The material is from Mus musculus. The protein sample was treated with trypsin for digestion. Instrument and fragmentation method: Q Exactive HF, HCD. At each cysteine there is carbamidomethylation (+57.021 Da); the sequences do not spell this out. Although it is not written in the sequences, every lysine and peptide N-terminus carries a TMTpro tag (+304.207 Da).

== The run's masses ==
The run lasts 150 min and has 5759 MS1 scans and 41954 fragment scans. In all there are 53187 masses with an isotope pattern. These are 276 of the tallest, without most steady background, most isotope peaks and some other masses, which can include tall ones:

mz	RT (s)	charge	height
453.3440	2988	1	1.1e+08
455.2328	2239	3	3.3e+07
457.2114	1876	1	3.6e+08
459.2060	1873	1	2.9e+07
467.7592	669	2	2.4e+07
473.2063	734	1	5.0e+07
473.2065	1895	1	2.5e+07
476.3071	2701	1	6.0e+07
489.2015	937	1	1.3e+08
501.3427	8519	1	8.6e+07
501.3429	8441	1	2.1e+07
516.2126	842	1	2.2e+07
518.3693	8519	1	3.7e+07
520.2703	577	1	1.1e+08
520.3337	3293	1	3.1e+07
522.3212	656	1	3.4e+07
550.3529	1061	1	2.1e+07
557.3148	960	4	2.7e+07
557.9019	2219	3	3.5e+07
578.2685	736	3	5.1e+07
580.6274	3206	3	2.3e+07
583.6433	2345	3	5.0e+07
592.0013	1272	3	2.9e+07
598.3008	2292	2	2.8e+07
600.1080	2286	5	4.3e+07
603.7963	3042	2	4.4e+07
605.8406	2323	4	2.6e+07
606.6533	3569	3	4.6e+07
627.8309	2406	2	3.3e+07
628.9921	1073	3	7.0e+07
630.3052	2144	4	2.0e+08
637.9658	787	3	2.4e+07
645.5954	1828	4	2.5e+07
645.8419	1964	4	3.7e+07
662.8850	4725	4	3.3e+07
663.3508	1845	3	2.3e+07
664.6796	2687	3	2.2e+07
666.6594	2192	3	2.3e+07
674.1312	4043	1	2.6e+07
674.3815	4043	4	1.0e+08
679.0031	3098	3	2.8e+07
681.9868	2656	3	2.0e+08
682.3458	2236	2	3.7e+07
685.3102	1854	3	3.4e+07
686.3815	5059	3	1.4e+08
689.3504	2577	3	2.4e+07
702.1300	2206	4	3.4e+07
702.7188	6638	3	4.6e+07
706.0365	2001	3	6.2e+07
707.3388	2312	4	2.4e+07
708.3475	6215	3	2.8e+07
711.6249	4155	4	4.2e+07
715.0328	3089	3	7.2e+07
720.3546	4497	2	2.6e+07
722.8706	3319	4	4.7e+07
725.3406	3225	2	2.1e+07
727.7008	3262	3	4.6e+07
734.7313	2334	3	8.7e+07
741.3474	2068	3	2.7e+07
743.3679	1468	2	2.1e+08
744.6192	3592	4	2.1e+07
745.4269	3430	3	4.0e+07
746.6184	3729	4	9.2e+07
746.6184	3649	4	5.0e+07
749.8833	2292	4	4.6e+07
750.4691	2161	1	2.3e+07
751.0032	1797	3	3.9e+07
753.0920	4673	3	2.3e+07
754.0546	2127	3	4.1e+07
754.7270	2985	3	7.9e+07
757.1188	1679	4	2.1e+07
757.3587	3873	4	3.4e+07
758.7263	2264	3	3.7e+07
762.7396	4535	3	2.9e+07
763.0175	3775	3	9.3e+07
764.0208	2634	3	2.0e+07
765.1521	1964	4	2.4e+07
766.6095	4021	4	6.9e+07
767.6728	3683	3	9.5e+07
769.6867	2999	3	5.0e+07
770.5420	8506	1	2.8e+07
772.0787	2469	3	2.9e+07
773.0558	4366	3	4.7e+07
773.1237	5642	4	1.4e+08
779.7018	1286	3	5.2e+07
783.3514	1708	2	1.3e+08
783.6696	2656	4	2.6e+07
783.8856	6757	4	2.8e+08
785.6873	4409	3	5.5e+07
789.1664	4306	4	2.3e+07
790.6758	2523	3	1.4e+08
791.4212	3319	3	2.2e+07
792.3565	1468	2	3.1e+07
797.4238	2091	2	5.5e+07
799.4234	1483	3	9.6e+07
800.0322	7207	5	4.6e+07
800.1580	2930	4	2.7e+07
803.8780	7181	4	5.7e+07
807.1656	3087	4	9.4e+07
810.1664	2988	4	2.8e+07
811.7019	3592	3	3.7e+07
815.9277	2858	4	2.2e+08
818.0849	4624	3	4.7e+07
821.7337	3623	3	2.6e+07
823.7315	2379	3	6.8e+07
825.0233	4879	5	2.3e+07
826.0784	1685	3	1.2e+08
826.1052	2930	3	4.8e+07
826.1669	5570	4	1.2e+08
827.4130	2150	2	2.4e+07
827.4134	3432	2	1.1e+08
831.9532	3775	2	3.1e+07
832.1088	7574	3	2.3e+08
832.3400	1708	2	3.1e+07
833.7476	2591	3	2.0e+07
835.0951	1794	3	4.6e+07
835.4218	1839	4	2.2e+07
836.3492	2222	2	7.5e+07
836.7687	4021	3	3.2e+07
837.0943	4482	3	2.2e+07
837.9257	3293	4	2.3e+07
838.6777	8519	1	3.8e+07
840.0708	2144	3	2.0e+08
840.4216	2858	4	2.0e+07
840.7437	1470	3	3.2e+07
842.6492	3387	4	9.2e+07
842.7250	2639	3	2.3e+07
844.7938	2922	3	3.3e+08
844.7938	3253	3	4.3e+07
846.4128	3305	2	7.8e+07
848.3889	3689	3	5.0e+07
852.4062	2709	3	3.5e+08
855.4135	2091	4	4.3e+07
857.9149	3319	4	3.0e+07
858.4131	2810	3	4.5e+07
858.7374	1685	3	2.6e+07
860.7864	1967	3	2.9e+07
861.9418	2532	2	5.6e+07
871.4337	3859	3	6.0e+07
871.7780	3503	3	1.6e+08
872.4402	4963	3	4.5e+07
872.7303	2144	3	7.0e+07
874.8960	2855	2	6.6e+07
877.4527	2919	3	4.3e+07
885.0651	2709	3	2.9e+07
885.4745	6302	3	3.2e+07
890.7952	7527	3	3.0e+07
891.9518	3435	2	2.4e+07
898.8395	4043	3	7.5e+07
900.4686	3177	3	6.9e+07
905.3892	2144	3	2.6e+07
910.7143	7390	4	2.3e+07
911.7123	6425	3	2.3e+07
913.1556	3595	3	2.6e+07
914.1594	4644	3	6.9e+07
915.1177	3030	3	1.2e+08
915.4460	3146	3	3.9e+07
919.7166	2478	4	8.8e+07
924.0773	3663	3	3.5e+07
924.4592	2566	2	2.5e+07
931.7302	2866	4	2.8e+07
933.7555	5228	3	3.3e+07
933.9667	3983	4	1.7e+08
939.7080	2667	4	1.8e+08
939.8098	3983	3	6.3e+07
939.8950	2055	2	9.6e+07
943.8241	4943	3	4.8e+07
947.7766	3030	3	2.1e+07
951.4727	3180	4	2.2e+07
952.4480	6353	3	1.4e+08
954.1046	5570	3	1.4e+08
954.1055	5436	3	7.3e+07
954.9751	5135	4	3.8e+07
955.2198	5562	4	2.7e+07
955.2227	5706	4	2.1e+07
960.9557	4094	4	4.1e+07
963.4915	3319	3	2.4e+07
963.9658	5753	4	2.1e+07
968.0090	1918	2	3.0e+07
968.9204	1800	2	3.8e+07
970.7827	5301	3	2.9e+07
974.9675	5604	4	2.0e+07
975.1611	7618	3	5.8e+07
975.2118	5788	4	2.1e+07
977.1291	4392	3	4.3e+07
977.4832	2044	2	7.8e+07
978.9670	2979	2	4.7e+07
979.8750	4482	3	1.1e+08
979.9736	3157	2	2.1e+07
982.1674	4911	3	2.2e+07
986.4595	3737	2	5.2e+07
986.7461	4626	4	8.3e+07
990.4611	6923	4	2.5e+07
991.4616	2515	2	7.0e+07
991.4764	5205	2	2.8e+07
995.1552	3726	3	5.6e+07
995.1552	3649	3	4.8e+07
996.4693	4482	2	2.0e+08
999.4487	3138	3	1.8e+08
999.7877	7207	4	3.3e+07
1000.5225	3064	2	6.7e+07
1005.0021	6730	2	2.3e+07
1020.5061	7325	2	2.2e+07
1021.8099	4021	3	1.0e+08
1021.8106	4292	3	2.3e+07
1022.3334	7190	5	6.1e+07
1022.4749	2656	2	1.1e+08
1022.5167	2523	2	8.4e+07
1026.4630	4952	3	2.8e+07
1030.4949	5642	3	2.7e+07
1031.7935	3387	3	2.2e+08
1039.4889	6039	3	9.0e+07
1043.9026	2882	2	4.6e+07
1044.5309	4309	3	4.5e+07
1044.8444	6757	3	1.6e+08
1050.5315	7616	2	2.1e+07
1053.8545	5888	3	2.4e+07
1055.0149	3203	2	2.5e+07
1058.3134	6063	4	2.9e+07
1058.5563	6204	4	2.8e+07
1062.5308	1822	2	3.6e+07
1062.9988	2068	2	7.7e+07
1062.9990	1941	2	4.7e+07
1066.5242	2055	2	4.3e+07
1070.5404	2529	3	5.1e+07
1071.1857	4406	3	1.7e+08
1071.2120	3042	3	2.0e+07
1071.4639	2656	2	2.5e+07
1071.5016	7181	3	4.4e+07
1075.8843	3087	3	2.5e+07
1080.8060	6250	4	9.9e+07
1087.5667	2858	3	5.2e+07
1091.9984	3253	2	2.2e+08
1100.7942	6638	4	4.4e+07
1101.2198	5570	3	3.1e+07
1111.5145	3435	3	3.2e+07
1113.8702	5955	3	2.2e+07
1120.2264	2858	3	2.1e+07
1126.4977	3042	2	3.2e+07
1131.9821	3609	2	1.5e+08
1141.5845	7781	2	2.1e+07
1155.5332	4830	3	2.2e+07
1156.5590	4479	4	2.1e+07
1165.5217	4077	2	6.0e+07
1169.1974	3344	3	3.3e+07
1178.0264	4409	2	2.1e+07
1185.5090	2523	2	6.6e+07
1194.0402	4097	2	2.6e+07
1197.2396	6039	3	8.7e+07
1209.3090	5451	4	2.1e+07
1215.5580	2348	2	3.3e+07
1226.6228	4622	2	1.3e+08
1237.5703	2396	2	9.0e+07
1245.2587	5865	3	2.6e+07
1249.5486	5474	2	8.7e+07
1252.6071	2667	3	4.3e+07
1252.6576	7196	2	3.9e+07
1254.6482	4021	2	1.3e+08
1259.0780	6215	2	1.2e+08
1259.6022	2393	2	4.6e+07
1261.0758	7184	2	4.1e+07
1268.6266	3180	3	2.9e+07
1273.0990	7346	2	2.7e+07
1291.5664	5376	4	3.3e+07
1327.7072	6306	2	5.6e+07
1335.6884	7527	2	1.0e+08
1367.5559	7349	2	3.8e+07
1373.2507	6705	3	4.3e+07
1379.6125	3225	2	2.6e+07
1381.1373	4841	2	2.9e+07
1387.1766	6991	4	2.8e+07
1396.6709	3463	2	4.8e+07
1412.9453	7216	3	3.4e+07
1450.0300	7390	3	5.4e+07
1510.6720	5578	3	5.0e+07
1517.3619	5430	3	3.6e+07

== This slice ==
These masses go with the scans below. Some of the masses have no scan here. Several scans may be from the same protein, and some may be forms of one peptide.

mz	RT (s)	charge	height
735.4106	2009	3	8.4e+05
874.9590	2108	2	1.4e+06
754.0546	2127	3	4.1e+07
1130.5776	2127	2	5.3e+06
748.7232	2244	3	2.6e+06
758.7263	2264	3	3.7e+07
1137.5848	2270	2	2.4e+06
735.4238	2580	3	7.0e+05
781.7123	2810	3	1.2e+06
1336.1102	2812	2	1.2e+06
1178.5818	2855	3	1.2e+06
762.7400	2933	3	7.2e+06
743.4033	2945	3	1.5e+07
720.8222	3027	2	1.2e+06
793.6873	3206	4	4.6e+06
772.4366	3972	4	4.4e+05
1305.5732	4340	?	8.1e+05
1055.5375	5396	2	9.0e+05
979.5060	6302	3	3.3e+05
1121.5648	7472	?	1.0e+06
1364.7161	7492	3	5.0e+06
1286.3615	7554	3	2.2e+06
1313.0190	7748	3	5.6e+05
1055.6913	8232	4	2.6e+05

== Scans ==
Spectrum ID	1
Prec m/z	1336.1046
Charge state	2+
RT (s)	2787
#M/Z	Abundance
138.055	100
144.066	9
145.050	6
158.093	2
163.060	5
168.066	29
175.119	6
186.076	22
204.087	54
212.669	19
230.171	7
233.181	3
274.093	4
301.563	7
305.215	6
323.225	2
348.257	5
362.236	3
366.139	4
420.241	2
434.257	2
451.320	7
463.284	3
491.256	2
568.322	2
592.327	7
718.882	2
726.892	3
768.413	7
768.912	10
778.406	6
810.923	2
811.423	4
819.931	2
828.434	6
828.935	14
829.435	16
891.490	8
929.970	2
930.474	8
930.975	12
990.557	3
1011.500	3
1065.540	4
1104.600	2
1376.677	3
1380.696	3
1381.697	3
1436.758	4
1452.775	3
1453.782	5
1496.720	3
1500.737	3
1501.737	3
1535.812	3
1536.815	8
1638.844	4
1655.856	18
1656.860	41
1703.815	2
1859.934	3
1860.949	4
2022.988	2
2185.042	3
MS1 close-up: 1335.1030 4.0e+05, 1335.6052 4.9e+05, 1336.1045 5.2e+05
Call: GTEWLVN(+1216.42)SSR selected as M+2
Match confidence: strong
From: Contactin-1 (Cntn1, P12960)
Peak assignments:
HexNAc fragment oxonium	138.055
HexNAc fragment oxonium	144.066
y1-NH3	158.093
HexNAc-2H2O oxonium	168.066
y1	175.119
HexNAc-H2O oxonium	186.076
HexNAc oxonium	204.087
intact tag	305.215
b1	362.236
HexHexNAc oxonium	366.139
b2	463.284
b3	592.327
Y0++	726.892
b4	778.406
Y1++	828.434
Y1++ M+1	828.935
Y1++ M+2	829.435
b5	891.490
Y2++	929.970
Y2++ M+1	930.474
Y2++ M+2	930.975
b6	990.557
b7	1104.600
Y0	1452.775
Y0 M+1	1453.782
Y1	1655.856
Y1 M+1	1656.860

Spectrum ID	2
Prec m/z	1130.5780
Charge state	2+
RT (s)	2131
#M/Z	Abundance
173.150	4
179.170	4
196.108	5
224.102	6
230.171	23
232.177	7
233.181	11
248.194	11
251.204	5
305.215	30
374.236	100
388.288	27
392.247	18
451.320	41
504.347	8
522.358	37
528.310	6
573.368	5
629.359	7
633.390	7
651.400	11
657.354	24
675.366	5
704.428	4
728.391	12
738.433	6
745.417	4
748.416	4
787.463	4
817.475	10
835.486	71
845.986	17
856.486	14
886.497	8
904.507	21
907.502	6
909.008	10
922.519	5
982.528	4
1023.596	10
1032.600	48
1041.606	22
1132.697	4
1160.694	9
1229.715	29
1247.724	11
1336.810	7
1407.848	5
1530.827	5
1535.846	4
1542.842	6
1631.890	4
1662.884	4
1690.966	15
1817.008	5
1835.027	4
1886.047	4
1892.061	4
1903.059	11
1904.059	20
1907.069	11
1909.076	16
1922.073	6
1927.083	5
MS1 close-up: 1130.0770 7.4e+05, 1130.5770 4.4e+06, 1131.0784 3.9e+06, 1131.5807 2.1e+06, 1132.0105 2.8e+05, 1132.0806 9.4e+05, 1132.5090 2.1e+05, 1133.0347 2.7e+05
Call: S(+79.97)PGEAKS(+79.97)PSEAK
Match confidence: very strong
From: Neurofilament heavy polypeptide (Nefh, P19246)
Peak assignments:
intact tag	305.215
y1	451.320
y2-H2O	504.347
y2	522.358
b3-H3PO4	528.310
y3-H2O	633.390
y3	651.400
b4-H3PO4	657.354
y8-H3PO4++	704.428
b5-H3PO4	728.391
y4	738.433
PGEAK internal	787.463
y5-H2O	817.475
y5	835.486
y11-H3PO4++	845.986
y6-H3PO4	904.507
b6-H3PO4	1160.694
y7-H3PO4	1336.810
y8-H3PO4	1407.848
y11-H3PO4	1690.966

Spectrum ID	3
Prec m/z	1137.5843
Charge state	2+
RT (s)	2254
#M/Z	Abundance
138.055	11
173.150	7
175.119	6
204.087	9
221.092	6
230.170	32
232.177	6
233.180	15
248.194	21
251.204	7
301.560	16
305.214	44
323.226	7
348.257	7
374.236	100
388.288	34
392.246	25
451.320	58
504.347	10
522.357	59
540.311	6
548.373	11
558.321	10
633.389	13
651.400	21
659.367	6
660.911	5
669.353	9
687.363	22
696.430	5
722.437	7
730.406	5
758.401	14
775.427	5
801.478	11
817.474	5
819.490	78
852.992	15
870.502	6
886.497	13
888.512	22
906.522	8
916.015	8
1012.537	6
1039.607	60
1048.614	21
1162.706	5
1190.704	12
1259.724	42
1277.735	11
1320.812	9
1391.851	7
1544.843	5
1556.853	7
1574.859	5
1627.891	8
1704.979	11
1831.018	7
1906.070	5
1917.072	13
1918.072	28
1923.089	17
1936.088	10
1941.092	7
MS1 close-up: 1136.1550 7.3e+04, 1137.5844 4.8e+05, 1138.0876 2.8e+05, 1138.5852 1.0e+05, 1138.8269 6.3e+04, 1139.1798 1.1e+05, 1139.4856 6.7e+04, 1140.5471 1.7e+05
Call: S(+79.97)PSEAKS(+79.97)PAEAK
Match confidence: very strong
From: Neurofilament heavy polypeptide (Nefh, P19246)
Peak assignments:
intact tag	305.214
y1	451.320
y2-H2O	504.347
y2	522.357
b3-H3PO4	558.321
y3-H2O	633.389
y3	651.400
y7-H3PO4++	660.911
b4-H3PO4	687.363
y8-H3PO4++	696.430
y4	722.437
b5-H3PO4	758.401
y5-H2O	801.478
PSEAK internal	817.474
y5	819.490
y11-H3PO4++	852.992
y6-H3PO4	888.512
b6-H3PO4	1190.704
y7-H3PO4	1320.812
y8-H3PO4	1391.851
y11-H3PO4	1704.979

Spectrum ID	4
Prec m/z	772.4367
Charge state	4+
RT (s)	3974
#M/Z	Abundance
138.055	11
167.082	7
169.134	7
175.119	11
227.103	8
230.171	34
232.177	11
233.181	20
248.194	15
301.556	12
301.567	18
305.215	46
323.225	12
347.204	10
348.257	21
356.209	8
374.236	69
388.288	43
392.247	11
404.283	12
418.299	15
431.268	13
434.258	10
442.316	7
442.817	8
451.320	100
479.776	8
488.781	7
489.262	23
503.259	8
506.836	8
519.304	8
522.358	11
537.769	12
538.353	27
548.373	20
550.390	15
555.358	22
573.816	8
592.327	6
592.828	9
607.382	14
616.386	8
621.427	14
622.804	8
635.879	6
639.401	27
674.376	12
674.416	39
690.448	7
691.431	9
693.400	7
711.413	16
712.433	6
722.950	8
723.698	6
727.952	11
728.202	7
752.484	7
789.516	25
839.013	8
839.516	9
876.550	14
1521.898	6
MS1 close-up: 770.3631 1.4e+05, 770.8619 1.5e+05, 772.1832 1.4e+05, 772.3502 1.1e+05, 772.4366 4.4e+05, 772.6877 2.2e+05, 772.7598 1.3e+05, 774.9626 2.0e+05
Call: S(+79.97)PAAVKS(+79.97)PAEAKSPAAVK selected as M+1
Match confidence: strong
From: Neurofilament heavy polypeptide (Nefh, P19246)
Peak assignments:
intact tag	305.215
y1	451.320
y2	550.390
y3	621.427
y8++	690.448
b5-H3PO4	712.433
y5	789.516
y11++	839.013
y11++ M+1	839.516
y6	876.550

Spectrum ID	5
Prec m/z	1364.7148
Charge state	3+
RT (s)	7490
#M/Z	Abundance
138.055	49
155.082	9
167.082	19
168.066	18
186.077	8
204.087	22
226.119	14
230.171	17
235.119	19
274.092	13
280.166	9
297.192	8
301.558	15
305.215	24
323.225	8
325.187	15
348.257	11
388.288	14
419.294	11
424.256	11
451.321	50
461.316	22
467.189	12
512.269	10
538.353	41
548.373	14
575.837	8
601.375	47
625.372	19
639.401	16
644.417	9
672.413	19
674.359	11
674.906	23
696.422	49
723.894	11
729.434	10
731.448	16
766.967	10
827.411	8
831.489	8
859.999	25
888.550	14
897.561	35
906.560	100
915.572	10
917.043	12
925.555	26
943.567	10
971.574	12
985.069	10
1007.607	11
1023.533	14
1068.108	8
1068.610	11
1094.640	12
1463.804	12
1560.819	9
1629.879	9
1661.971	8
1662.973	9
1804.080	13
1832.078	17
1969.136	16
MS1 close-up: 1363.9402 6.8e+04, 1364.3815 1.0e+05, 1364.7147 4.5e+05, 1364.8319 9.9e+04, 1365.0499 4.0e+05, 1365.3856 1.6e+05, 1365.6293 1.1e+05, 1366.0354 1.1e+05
Call: RAS(+79.97)AGPVPGAVVIAEGLHPSLPS(+79.97)PTGNSTPLGTSK selected as M+1
Match confidence: strong
Could also be: RAS(+79.97)AGPVPGAVVIAEGLHPS(+79.97)LPSPTGNSTPLGTSK selected as M+1 (very weak)
The site of the modification is ambiguous.
From: TBC1 domain family member 10B (Tbc1d10b, Q8BHL3)
Peak assignments, taking the likeliest candidate:
GP internal	155.082
AGP internal	226.119
HP internal	235.119
intact tag	305.215
AGPV internal	325.187
PGAVV internal	424.256
y1	451.321
b1	461.316
b7++	512.269
y2	538.353
b10-H3PO4++	575.837
b3-H3PO4	601.375
b11-H3PO4++	625.372
y3	639.401
b4-H3PO4	672.413
b11++	674.359
b12-H3PO4++	674.906
y4	696.422
b12++	723.894
b5-H3PO4	729.434
b13-H3PO4++	731.448
b14-H3PO4++	766.967
b5	827.411
b15-H3PO4++	831.489
b16-H3PO4++	859.999
y6-H2O	888.550
y6	906.560
b7-H3PO4	925.555
b18-H3PO4++	985.069
y7	1007.607
b7	1023.533
y8	1094.640
y12	1463.804
y14-H3PO4	1629.879
b15-H3PO4	1661.971
b15-H3PO4 M+1	1662.973
b17-H3PO4	1832.078
b18-H3PO4	1969.136

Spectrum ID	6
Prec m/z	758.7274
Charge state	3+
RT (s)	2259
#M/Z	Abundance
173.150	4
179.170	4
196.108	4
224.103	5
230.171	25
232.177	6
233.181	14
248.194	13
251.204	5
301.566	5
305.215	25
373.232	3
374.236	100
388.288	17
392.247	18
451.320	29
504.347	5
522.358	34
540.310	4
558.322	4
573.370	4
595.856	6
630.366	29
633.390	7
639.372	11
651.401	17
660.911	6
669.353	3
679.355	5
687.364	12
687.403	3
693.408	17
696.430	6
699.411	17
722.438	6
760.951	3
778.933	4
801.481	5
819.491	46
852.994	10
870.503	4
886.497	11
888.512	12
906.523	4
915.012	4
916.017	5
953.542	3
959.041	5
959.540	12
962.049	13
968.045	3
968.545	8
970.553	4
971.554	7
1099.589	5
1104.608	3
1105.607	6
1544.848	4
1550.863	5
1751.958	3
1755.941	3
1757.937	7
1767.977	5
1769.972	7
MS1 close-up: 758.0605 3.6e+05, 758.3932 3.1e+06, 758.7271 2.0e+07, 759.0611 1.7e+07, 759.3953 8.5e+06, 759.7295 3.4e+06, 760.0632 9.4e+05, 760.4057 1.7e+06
Same neutral mass as scan 3, in a different charge state and at about the same time. The peaks in common include scan 3's y1, y2, y3, y4 and y5.
Call: S(+79.97)PSEAKS(+79.97)PAEAK
Match confidence: moderate
Could also be: SPS(+79.97)EAKS(+79.97)PAEAK (very weak)
The site of the modification is ambiguous.
From: Neurofilament heavy polypeptide (Nefh, P19246)
Peak assignments, taking the likeliest candidate:
intact tag	305.215
y1	451.320
y2-H2O	504.347
y2	522.358
b3-H3PO4	558.322
b6-H3PO4++	595.856
y3-H2O	633.390
y3	651.401
y7-H3PO4++	660.911
b7-H3PO4++	679.355
b4-H3PO4	687.364
y8-H3PO4++	696.430
y4	722.438
y9-H3PO4++	760.951
y5-H2O	801.481
y5	819.491
y11-H3PO4++	852.994
y6-H3PO4	888.512

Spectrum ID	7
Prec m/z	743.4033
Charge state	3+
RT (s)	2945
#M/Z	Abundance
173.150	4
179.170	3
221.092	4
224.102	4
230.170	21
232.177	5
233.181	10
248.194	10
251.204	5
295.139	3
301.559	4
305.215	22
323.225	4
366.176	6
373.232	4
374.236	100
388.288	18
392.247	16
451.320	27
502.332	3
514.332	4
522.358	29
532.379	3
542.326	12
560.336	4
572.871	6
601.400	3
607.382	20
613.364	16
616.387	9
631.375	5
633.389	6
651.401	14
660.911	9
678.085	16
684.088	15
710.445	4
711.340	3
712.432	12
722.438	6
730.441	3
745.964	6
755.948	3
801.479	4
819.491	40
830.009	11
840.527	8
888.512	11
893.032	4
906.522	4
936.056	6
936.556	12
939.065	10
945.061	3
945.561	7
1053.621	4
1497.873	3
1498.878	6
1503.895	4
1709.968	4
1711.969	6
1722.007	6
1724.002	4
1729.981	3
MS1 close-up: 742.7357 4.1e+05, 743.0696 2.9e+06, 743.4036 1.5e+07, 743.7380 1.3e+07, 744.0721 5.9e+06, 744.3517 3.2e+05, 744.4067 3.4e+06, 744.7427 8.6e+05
Call: S(+79.97)PAAVKS(+79.97)PAEAK
Match confidence: very strong
From: Neurofilament heavy polypeptide (Nefh, P19246)
Peak assignments:
intact tag	305.215
y1	451.320
y2	522.358
b3-H3PO4	542.326
b6-H3PO4++	572.871
b4-H3PO4	613.364
y3-H2O	633.389
y3	651.401
y7-H3PO4++	660.911
y8-H3PO4++	710.445
b4	711.340
b5-H3PO4	712.432
y4	722.438
y9-H3PO4++	745.964
y5-H2O	801.479
y5	819.491
y11-H3PO4++	830.009
y6-H3PO4	888.512

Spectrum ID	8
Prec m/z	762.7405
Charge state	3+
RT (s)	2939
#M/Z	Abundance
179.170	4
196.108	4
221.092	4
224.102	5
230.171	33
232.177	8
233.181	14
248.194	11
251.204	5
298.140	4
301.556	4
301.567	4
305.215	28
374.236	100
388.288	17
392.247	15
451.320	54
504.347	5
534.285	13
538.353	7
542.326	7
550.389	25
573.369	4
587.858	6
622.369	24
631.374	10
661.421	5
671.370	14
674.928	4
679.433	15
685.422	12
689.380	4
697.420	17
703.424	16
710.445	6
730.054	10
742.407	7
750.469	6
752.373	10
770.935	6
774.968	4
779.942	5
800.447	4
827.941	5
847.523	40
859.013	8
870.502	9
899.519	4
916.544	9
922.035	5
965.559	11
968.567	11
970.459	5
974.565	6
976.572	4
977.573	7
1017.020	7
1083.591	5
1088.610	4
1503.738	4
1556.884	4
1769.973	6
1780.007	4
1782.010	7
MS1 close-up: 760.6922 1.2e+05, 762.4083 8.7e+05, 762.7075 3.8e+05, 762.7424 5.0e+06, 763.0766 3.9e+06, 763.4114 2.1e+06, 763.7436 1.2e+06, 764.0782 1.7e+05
Call: S(+79.97)PAEAKS(+79.97)PAEVK
Match confidence: very strong
From: Neurofilament heavy polypeptide (Nefh, P19246)
Peak assignments:
PAE internal	298.140
intact tag	305.215
y1	451.320
b3-H3PO4	542.326
y2	550.389
b6-H3PO4++	587.858
y3-H2O	661.421
b4-H3PO4	671.370
y7-H3PO4++	674.928
y3	679.433
y8-H3PO4++	710.445
b5-H3PO4	742.407
y4	750.469
y9-H3PO4++	774.968
y5	847.523
y11-H3PO4++	859.013
y6-H3PO4	916.544

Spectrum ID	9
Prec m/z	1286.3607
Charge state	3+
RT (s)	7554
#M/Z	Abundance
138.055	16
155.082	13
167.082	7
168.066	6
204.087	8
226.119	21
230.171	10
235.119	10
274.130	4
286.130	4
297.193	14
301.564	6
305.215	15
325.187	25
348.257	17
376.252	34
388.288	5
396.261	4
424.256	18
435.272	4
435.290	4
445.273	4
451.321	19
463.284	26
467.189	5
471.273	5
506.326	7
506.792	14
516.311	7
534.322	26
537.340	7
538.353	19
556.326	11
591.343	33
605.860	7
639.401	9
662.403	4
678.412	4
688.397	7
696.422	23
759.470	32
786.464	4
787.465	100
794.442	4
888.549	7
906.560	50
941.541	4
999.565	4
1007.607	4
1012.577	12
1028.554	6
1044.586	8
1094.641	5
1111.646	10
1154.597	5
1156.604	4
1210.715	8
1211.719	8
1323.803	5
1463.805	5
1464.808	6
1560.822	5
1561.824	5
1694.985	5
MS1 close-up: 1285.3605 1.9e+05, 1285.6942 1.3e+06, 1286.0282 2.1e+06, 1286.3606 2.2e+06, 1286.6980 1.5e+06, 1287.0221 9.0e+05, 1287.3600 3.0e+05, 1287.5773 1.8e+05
Call: ASAGPVPGAVVIAEGLHPSLPS(+79.97)PTGNSTPLGTSK selected as M+2
Match confidence: moderate
Could also be: ASAGPVPGAVVIAEGLHPS(+79.97)LPSPTGNSTPLGTSK selected as M+2 (very weak)
The site of the modification is ambiguous.
From: TBC1 domain family member 10B (Tbc1d10b, Q8BHL3)
Peak assignments, taking the likeliest candidate:
GP internal	155.082
AGP internal	226.119
HP internal	235.119
intact tag	305.215
AGPV internal	325.187
a1	348.257
b1	376.252
PGAVV internal	424.256
a2	435.290
b2-H2O	445.273
y1	451.321
b2	463.284
a3	506.326
b3-H2O	516.311
b3	534.322
PGAVVI internal	537.340
y2	538.353
b4	591.343
y3	639.401
y4-H2O	678.412
b5	688.397
y4	696.422
a6	759.470
b6	787.465
y6-H2O	888.549
y6	906.560
b8	941.541
y7	1007.607
b9	1012.577
y8	1094.641
b10	1111.646
b11	1210.715
b11 M+1	1211.719
b12	1323.803
y12	1463.805
y12 M+1	1464.808

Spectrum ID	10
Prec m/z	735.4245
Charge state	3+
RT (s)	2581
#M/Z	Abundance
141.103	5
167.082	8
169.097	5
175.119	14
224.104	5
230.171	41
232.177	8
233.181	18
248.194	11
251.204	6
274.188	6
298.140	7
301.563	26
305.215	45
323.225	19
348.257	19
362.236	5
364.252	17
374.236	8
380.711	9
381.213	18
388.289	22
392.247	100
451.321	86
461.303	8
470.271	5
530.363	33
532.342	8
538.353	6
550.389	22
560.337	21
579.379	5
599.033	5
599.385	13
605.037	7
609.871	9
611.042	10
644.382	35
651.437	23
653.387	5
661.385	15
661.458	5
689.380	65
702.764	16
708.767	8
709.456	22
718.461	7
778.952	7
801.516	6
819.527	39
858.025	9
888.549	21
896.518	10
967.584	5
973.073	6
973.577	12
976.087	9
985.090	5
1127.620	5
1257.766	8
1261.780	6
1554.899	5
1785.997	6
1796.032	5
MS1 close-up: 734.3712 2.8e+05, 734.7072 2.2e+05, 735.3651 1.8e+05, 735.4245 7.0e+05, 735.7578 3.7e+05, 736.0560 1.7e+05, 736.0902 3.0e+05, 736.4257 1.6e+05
Call: SPAEPKS(+79.97)PATVK
Match confidence: very strong
From: Neurofilament heavy polypeptide (Nefh, P19246)
Peak assignments:
PA-CO internal	141.103
PA internal	169.097
PAE internal	298.140
intact tag	305.215
a1	364.252
b1	392.247
y1	451.321
a2	461.303
PK internal	530.363
a3	532.342
y2	550.389
b3	560.337
b6++	609.871
b7-H3PO4++	644.382
y3	651.437
a4	661.385
b4	689.380
prec-H3PO4+++	702.764
y8-H3PO4++	709.456
b10-H3PO4++	778.952
y5-H2O	801.516
y5	819.527
y11-H3PO4++	858.025
y6-H3PO4	888.549

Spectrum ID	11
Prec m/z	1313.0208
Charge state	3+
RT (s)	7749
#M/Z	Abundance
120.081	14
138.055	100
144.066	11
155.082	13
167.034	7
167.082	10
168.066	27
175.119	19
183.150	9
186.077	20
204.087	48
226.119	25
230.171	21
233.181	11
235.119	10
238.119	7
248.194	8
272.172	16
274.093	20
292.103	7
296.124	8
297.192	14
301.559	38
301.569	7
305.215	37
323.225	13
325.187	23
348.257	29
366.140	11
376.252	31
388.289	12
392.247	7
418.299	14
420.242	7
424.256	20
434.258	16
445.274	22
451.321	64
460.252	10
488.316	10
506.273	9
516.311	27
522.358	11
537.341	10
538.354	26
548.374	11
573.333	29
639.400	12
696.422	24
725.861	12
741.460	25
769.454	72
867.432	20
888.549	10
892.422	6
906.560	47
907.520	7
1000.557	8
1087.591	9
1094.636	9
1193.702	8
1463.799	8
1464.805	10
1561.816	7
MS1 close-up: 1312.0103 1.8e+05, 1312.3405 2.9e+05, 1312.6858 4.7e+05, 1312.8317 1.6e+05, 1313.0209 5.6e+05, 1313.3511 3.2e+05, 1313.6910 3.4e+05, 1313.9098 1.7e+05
Call: AS(+79.97)AGPVPGAVVIAEGLHPSLPS(+79.97)PTGNSTPLGTSK selected as M+2
Match confidence: moderate
Could also be: AS(+79.97)AGPVPGAVVIAEGLHPS(+79.97)LPSPTGNSTPLGTSK selected as M+2 (very weak)
The site of the modification is ambiguous.
From: TBC1 domain family member 10B (Tbc1d10b, Q8BHL3)
Peak assignments, taking the likeliest candidate:
AGP internal	226.119
intact tag	305.215
AGPV internal	325.187
a1	348.257
b1	376.252
PGAVV internal	424.256
b2-H3PO4	445.274
y1	451.321
b3-H3PO4	516.311
PGAVVI internal	537.341
y2	538.354
b4-H3PO4	573.333
y3	639.400
y4	696.422
b6-H3PO4	769.454
b6	867.432
y6-H2O	888.549
y6	906.560
y8	1094.636
y12	1463.799
y12 M+1	1464.805

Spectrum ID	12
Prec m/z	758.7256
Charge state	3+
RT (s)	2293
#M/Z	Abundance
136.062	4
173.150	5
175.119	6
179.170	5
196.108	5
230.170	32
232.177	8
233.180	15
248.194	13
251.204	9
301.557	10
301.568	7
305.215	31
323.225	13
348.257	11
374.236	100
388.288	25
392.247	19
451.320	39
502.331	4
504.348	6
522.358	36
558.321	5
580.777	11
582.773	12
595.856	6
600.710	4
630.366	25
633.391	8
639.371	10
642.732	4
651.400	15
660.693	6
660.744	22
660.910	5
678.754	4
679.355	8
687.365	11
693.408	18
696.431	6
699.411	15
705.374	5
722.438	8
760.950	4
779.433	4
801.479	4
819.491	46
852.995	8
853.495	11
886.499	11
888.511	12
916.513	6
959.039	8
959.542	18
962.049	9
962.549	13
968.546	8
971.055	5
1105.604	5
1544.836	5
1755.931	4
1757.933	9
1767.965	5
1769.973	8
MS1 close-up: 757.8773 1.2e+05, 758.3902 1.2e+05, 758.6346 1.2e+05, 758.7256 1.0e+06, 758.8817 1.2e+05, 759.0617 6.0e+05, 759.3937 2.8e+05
Same neutral mass as scan 3, in a different charge state. Recurring here: that scan's y1, y2, y3, y4 and y5.
Call: S(+79.97)PSEAKS(+79.97)PAEAK
Match confidence: weak
Could also be: SPS(+79.97)EAKS(+79.97)PAEAK (weak)
The site of the modification is ambiguous.
From: Neurofilament heavy polypeptide (Nefh, P19246)
Peak assignments, taking the likeliest candidate:
intact tag	305.215
y1	451.320
y2-H2O	504.348
y2	522.358
b3-H3PO4	558.321
b6-H3PO4++	595.856
y3-H2O	633.391
y3	651.400
y7-H3PO4++	660.910
b7-H3PO4++	679.355
b4-H3PO4	687.365
y8-H3PO4++	696.431
y4	722.438
y9-H3PO4++	760.950
y5-H2O	801.479
y5	819.491
y11-H3PO4++	852.995
y11-H3PO4++ M+1	853.495
y6-H3PO4	888.511

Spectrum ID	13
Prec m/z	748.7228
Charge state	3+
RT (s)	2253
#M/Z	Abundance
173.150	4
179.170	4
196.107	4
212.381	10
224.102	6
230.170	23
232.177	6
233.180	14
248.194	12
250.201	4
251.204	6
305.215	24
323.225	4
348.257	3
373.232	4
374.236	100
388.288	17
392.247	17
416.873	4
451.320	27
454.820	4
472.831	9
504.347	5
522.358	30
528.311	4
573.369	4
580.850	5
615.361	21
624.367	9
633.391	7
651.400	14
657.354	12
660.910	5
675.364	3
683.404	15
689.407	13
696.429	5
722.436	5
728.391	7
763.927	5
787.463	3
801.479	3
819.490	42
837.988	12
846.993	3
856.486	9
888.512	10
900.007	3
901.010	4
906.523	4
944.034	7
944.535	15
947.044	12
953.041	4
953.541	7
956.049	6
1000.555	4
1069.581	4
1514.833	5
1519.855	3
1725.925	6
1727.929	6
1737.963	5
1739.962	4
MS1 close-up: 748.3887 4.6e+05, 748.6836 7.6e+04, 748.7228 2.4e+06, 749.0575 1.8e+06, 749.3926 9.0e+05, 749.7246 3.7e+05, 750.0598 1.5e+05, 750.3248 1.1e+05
Call: S(+79.97)PGEAKS(+79.97)PAEAK
Match confidence: very strong
From: Neurofilament heavy polypeptide (Nefh, P19246)
Peak assignments:
intact tag	305.215
y1	451.320
y2-H2O	504.347
y2	522.358
b3-H3PO4	528.311
b6-H3PO4++	580.850
y3-H2O	633.391
y3	651.400
b4-H3PO4	657.354
y7-H3PO4++	660.910
y8-H3PO4++	696.429
y4	722.436
b5-H3PO4	728.391
PGEAK internal	787.463
y5-H2O	801.479
y5	819.490
y11-H3PO4++	837.988
y6-H3PO4	888.512

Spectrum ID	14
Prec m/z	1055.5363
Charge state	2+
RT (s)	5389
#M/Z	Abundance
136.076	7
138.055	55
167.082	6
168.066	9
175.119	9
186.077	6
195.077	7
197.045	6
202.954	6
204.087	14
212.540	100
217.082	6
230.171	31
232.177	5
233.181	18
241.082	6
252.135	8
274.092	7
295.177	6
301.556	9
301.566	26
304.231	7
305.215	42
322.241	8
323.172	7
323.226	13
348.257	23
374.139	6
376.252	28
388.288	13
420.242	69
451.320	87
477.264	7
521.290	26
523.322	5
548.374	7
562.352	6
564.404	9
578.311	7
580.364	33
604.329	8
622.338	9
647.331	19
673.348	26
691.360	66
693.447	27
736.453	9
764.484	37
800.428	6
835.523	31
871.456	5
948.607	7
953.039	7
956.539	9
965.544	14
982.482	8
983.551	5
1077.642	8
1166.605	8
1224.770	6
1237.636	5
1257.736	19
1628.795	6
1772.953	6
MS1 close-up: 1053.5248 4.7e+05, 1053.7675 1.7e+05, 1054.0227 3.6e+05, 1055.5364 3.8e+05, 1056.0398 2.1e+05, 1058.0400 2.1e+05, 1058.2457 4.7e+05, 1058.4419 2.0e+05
Call: DTTS(+79.97)PM(+15.99)ELAALEK
Match confidence: very strong
From: Phosphofurin acidic cluster sorting protein 1 (Pacs1, Q8K212)
Peak assignments:
intact tag	305.215
PM(+15.99)E internal	374.139
b1	420.242
y1	451.320
b2	521.290
y2-H2O	562.352
y2	580.364
b3-H2O	604.329
b3	622.338
b4-H3PO4	691.360
y3	693.447
y4	764.484
y5	835.523
y6	948.607
y7	1077.642
y9-CH4SO	1257.736

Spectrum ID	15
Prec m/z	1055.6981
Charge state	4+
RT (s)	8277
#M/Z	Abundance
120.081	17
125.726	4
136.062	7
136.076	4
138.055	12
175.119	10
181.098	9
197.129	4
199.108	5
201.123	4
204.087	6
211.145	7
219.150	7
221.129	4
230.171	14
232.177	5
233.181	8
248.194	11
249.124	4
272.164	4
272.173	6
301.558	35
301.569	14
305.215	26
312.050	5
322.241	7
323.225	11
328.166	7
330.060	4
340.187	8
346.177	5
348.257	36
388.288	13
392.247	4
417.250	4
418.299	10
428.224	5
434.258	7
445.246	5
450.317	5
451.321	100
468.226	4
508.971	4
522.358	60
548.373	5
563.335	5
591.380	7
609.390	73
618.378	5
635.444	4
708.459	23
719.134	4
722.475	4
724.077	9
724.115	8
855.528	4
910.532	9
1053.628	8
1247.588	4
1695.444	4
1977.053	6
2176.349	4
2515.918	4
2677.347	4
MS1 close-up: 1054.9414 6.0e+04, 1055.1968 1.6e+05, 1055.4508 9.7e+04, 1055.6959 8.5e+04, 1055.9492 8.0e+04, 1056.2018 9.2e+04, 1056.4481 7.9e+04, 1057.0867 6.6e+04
Call: unknown

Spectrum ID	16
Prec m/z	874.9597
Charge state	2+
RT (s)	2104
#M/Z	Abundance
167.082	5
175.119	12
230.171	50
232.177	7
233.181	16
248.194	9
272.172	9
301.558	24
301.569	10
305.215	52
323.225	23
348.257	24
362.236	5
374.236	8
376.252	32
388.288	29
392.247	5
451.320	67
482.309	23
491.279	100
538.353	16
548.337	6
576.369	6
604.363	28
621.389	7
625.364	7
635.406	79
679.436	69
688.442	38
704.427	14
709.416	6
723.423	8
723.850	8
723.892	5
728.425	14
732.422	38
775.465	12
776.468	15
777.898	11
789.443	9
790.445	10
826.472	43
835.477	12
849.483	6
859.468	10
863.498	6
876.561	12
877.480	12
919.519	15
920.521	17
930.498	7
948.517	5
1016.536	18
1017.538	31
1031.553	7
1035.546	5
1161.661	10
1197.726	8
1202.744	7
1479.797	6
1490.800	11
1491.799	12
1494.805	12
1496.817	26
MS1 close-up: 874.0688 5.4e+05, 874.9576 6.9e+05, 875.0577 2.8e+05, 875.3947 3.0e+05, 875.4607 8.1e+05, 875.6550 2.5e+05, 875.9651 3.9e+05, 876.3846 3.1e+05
Call: ADLQGSAS(+79.97)PSK
Match confidence: very strong
From: Phosphofurin acidic cluster sorting protein 1 (Pacs1, Q8K212)
Peak assignments:
intact tag	305.215
a1	348.257
b1	376.252
y1	451.320
b2	491.279
y2	538.353
a3	576.369
b3	604.363
y3	635.406
y4-H3PO4	704.427
b4	732.422
y5-H3PO4	775.465
b5	789.443
y7-H3PO4	919.519
y7-H3PO4 M+1	920.521
b8-H3PO4	1016.536

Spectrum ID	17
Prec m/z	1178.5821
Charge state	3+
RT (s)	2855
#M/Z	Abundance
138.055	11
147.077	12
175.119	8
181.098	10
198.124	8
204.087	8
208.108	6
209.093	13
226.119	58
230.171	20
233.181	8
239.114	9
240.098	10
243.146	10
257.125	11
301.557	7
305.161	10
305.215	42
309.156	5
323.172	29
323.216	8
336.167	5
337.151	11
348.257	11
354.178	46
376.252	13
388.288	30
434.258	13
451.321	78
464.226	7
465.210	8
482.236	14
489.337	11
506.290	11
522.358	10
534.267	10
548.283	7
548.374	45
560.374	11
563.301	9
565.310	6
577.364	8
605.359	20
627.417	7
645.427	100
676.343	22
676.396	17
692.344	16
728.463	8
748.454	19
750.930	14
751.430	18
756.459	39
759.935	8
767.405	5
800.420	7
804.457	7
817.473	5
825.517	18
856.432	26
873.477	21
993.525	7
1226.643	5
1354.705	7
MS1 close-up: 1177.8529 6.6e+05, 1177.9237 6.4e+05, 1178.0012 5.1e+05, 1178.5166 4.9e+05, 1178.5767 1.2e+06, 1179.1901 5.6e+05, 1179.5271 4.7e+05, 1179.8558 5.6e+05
Call: GSGVAQS(+79.97)PQQQPQQQPPQPQQPT(+79.97)PPK selected as M+2
Match confidence: moderate
Could also be: GSGVAQS(+79.97)PQQQPQQQ(+0.98)PPQPQQPT(+79.97)PPK selected as M+1 (very weak); GSGVAQS(+79.97)PQQQPQQ(+0.98)QPPQPQQPT(+79.97)PPK selected as M+1 (very weak)
A deamidated peptide is hard to tell from a heavier isotope of the unmodified one.
From: Phosphofurin acidic cluster sorting protein 1 (Pacs1, Q8K212)
Peak assignments, taking the likeliest candidate:
intact tag	305.215
QPP internal	323.172
y3++	323.216
PQQ internal	354.178
y1	451.321
PQQQ internal	482.236
b3	506.290
PPQPQ internal	548.283
y2	548.374
a4	577.364
b4	605.359
y3-H2O	627.417
y3	645.427
PQQQPP internal	676.343
b5	676.396
y4-H3PO4	728.463
y11-H3PO4++	750.930
y11-H3PO4++ M+1	751.430
b6	804.457
y5-H3PO4	825.517
b7-H3PO4	873.477
b10-H3PO4	1226.643
b11-H3PO4	1354.705

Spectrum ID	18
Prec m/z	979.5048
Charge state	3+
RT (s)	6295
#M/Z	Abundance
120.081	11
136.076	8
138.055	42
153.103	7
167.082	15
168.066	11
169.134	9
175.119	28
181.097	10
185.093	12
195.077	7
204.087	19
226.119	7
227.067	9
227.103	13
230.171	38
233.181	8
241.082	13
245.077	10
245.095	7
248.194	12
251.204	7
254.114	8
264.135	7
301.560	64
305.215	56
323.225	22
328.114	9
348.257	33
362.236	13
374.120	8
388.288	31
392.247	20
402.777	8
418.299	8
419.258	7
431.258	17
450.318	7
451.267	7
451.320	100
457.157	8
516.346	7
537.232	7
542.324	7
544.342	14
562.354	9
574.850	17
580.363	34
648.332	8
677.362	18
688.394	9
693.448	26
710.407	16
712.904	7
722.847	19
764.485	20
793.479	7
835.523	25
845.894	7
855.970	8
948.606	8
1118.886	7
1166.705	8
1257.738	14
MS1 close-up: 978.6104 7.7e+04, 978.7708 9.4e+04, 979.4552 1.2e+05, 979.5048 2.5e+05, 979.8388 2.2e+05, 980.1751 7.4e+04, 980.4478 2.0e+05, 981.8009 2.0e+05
Compared with scan 14, this peptide measures about 826.43 Da heavier. Shared peaks include scan 14's y1, y2, y3, y4, y5 and y6.
Call: GS(+79.97)LGKDTTS(+79.97)PM(+15.99)ELAALEK
Match confidence: moderate
Could also be: GS(+79.97)LGKDT(+79.97)TSPM(+15.99)ELAALEK (very weak); GS(+79.97)LGKDTT(+79.97)SPM(+15.99)ELAALEK (very weak)
The site of the modification is ambiguous.
From: Phosphofurin acidic cluster sorting protein 1 (Pacs1, Q8K212)
Peak assignments, taking the likeliest candidate:
intact tag	305.215
b1	362.236
b2-H3PO4	431.258
y1	451.320
b3-H3PO4	544.342
y2-H2O	562.354
b6-H3PO4++	574.850
y2	580.363
y3	693.448
y4	764.485
y5	835.523
y6	948.606
y9-CH4SO	1257.738

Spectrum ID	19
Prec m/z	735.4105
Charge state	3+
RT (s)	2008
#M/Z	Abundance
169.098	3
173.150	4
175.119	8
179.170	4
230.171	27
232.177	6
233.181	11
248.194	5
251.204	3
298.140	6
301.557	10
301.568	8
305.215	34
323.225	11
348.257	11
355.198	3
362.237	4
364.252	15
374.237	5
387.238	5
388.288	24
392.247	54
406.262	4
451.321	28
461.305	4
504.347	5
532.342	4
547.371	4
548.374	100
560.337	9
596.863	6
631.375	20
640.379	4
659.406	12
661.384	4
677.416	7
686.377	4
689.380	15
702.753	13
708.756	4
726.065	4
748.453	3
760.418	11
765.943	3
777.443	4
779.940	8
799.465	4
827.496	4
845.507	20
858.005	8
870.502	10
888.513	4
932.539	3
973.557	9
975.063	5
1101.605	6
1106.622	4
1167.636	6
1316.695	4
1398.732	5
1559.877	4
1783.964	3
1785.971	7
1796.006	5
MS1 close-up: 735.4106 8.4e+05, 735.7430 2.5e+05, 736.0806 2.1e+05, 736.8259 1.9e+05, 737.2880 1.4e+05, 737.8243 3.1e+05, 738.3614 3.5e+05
Call: SPAEAKS(+79.97)PAEPK
Match confidence: very strong
From: Neurofilament heavy polypeptide (Nefh, P19246)
Peak assignments:
PA internal	169.098
PAE internal	298.140
intact tag	305.215
a1	364.252
b1	392.247
y1	451.321
a2	461.305
AK internal	504.347
a3	532.342
y2	548.374
b3	560.337
b6++	596.863
b7-H3PO4++	631.375
y3-H2O	659.406
a4	661.384
y3	677.416
b4	689.380
prec-H3PO4+++	702.753
y4	748.453
b5	760.418
b10-H3PO4++	779.940
y5-H2O	827.496
y5	845.507
y11-H3PO4++	858.005

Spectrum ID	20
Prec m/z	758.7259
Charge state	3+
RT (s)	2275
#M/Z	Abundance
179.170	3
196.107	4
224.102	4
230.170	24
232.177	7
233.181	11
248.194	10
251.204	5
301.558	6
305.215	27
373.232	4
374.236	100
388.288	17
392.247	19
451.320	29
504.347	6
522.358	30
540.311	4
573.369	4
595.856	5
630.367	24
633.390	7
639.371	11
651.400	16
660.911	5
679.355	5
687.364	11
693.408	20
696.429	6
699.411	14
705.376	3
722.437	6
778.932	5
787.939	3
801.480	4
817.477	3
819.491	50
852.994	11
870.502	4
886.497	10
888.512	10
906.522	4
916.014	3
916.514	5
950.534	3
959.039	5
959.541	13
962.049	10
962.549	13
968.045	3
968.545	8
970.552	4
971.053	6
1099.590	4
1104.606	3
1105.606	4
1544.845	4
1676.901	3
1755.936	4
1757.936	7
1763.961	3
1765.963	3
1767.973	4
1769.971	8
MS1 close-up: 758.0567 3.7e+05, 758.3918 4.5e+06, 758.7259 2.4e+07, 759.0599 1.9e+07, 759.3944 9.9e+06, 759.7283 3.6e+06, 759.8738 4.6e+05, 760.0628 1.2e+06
The same neutral mass as scan 3, in a different charge state and at about the same time. Shared peaks include scan 3's y1, y2, y3, y4 and y5.
Call: S(+79.97)PSEAKS(+79.97)PAEAK
Match confidence: strong
Could also be: SPS(+79.97)EAKS(+79.97)PAEAK (very weak)
The site of the modification is ambiguous.
From: Neurofilament heavy polypeptide (Nefh, P19246)
Peak assignments, taking the likeliest candidate:
intact tag	305.215
y1	451.320
y2-H2O	504.347
y2	522.358
b6-H3PO4++	595.856
y3-H2O	633.390
y3	651.400
y7-H3PO4++	660.911
b7-H3PO4++	679.355
b4-H3PO4	687.364
y8-H3PO4++	696.429
y4	722.437
y5-H2O	801.480
PSEAK internal	817.477
y5	819.491
y11-H3PO4++	852.994
y6-H3PO4	888.512

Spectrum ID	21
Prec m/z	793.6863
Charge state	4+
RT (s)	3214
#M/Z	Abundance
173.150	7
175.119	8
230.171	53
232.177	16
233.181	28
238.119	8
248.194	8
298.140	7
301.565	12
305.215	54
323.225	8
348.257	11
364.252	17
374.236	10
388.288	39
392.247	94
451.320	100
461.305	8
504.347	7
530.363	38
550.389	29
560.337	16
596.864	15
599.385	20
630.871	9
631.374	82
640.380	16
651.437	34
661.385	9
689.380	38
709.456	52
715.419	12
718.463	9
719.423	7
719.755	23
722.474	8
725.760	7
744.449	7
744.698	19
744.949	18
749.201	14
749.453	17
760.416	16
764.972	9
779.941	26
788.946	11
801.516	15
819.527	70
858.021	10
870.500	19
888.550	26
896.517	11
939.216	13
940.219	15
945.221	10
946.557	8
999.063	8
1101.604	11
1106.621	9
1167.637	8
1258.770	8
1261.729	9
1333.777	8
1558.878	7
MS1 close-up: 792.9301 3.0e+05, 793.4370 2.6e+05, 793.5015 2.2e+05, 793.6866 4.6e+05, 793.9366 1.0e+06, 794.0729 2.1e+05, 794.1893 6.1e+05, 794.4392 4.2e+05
Against scan 10, this peptide measures about 967.46 Da heavier. Shared peaks include that scan's b1, b3, b4, y1, y2, y3 and y5.
Call: SPAEAKS(+79.97)PAEPKS(+79.97)PATVK
Match confidence: very strong
From: Neurofilament heavy polypeptide (Nefh, P19246)
Peak assignments:
PAE internal	298.140
intact tag	305.215
a1	364.252
b1	392.247
y1	451.320
a2	461.305
AK internal	504.347
PK internal	530.363
y2	550.389
b3	560.337
b6++	596.864
b7-H3PO4++	631.374
y3	651.437
a4	661.385
b4	689.380
y8-H3PO4++	709.456
b9-H3PO4++	715.419
y4	722.474
b5	760.416
b10-H3PO4++	779.941
y5-H2O	801.516
y5	819.527
y11-H3PO4++	858.021
y6-H3PO4	888.550
b10-H3PO4	1558.878

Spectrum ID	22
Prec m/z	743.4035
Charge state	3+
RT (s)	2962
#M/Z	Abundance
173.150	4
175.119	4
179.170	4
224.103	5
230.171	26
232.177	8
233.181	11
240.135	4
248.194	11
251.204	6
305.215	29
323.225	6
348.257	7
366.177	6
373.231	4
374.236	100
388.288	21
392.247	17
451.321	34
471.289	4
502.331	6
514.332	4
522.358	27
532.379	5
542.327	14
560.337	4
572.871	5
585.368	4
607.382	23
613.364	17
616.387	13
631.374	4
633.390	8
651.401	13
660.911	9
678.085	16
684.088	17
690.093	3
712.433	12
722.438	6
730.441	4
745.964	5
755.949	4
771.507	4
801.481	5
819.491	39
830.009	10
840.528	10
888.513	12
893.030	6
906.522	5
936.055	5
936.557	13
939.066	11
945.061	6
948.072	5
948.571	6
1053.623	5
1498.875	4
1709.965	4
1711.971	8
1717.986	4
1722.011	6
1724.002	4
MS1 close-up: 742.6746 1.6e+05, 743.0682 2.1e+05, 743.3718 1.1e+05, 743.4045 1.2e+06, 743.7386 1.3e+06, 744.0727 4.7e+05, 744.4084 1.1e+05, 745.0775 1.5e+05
The same precursor as scan 7 and at about the same time. The peaks in common include scan 7's y1, y2, y3, y4 and y5.
Call: S(+79.97)PAAVKS(+79.97)PAEAK
Match confidence: very strong
From: Neurofilament heavy polypeptide (Nefh, P19246)
Peak assignments:
PAA internal	240.135
intact tag	305.215
y1	451.321
b2-H3PO4	471.289
y2	522.358
b3-H3PO4	542.327
b6-H3PO4++	572.871
b4-H3PO4	613.364
y3-H2O	633.390
y3	651.401
y7-H3PO4++	660.911
b5-H3PO4	712.433
y4	722.438
y9-H3PO4++	745.964
PAAVK internal	771.507
y5-H2O	801.481
y5	819.491
y11-H3PO4++	830.009
y6-H3PO4	888.513

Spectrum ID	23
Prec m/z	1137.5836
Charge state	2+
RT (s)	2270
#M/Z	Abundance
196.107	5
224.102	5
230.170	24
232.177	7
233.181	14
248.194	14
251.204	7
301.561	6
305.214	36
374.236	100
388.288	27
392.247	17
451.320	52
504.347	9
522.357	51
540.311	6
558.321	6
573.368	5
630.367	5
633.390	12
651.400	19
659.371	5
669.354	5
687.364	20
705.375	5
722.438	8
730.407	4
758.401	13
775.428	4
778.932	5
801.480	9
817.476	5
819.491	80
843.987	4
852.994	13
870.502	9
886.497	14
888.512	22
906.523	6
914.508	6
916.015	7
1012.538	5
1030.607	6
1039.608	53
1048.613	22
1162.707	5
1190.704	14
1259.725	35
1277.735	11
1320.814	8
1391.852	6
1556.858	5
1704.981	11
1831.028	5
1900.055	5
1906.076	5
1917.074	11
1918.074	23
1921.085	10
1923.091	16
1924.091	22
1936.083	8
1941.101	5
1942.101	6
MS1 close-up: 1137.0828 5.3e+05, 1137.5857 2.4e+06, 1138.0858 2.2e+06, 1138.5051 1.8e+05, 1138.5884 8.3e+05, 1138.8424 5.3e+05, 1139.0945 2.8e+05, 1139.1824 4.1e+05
Same precursor as scan 3 and at about the same time. The peaks in common include scan 3's y1, y2, y3, y4 and y5.
Call: S(+79.97)PSEAKS(+79.97)PAEAK
Match confidence: very strong
From: Neurofilament heavy polypeptide (Nefh, P19246)
Peak assignments:
intact tag	305.214
y1	451.320
y2-H2O	504.347
y2	522.357
b3-H3PO4	558.321
y3-H2O	633.390
y3	651.400
b4-H3PO4	687.364
y4	722.438
b5-H3PO4	758.401
y5-H2O	801.480
PSEAK internal	817.476
y5	819.491
y11-H3PO4++	852.994
y6-H3PO4	888.512
b6-H3PO4	1190.704
y7-H3PO4	1320.814
y8-H3PO4	1391.852
y11-H3PO4	1704.981

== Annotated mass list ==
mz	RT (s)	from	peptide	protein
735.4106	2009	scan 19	SPAEAKS(+79.97)PAEPK	Nefh
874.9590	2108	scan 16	ADLQGSAS(+79.97)PSK	Pacs1
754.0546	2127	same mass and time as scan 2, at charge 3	S(+79.97)PGEAKS(+79.97)PSEAK	Nefh
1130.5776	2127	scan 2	S(+79.97)PGEAKS(+79.97)PSEAK	Nefh
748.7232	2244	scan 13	S(+79.97)PGEAKS(+79.97)PAEAK	Nefh
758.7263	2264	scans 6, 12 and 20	S(+79.97)PSEAKS(+79.97)PAEAK (site uncertain)	Nefh
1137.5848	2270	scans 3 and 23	S(+79.97)PSEAKS(+79.97)PAEAK	Nefh
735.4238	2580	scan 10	SPAEPKS(+79.97)PATVK	Nefh
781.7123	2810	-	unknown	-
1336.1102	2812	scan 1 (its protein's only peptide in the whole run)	GTEWLVN(+1216.42)SSR selected as M+2	Cntn1 (rests on one peptide)
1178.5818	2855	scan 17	GSGVAQS(+79.97)PQQQPQQQPPQPQQPT(+79.97)PPK selected as M+2 (uncertain)	Pacs1
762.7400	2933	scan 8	S(+79.97)PAEAKS(+79.97)PAEVK	Nefh
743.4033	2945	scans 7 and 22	S(+79.97)PAAVKS(+79.97)PAEAK	Nefh
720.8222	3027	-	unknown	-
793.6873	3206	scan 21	SPAEAKS(+79.97)PAEPKS(+79.97)PATVK	Nefh
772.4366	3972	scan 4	S(+79.97)PAAVKS(+79.97)PAEAKSPAAVK selected as M+1	Nefh
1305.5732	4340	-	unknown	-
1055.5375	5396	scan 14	DTTS(+79.97)PM(+15.99)ELAALEK	Pacs1
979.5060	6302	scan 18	GS(+79.97)LGKDTTS(+79.97)PM(+15.99)ELAALEK (site uncertain)	Pacs1
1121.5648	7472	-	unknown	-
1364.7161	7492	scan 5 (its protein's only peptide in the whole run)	RAS(+79.97)AGPVPGAVVIAEGLHPSLPS(+79.97)PTGNSTPLGTSK selected as M+1 (site uncertain)	Tbc1d10b (rests on one peptide)
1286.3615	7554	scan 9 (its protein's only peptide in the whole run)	ASAGPVPGAVVIAEGLHPSLPS(+79.97)PTGNSTPLGTSK selected as M+2 (site uncertain)	Tbc1d10b (rests on one peptide)
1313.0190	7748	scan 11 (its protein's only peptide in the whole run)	AS(+79.97)AGPVPGAVVIAEGLHPSLPS(+79.97)PTGNSTPLGTSK selected as M+2 (site uncertain)	Tbc1d10b (rests on one peptide)
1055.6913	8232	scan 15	unknown	-

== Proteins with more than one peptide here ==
- Scans 2, 3, 4, 6, 7, 8, 10, 12, 13, 19, 20, 21, 22 and 23: 9 peptides of Neurofilament heavy polypeptide (Nefh, P19246). These scans cover residues 529-540, 571-606, 667-678 and 721-738 of its 1090 residues.
- Scans 5, 9 and 11: 2 peptides of TBC1 domain family member 10B (Tbc1d10b, Q8BHL3). These scans cover residues 671-705 of its 798 residues.
- Scans 14, 16, 17 and 18: 4 peptides of Phosphofurin acidic cluster sorting protein 1 (Pacs1, Q8K212). These scans cover residues 22-47, 420-437 and 486-496 of its 961 residues.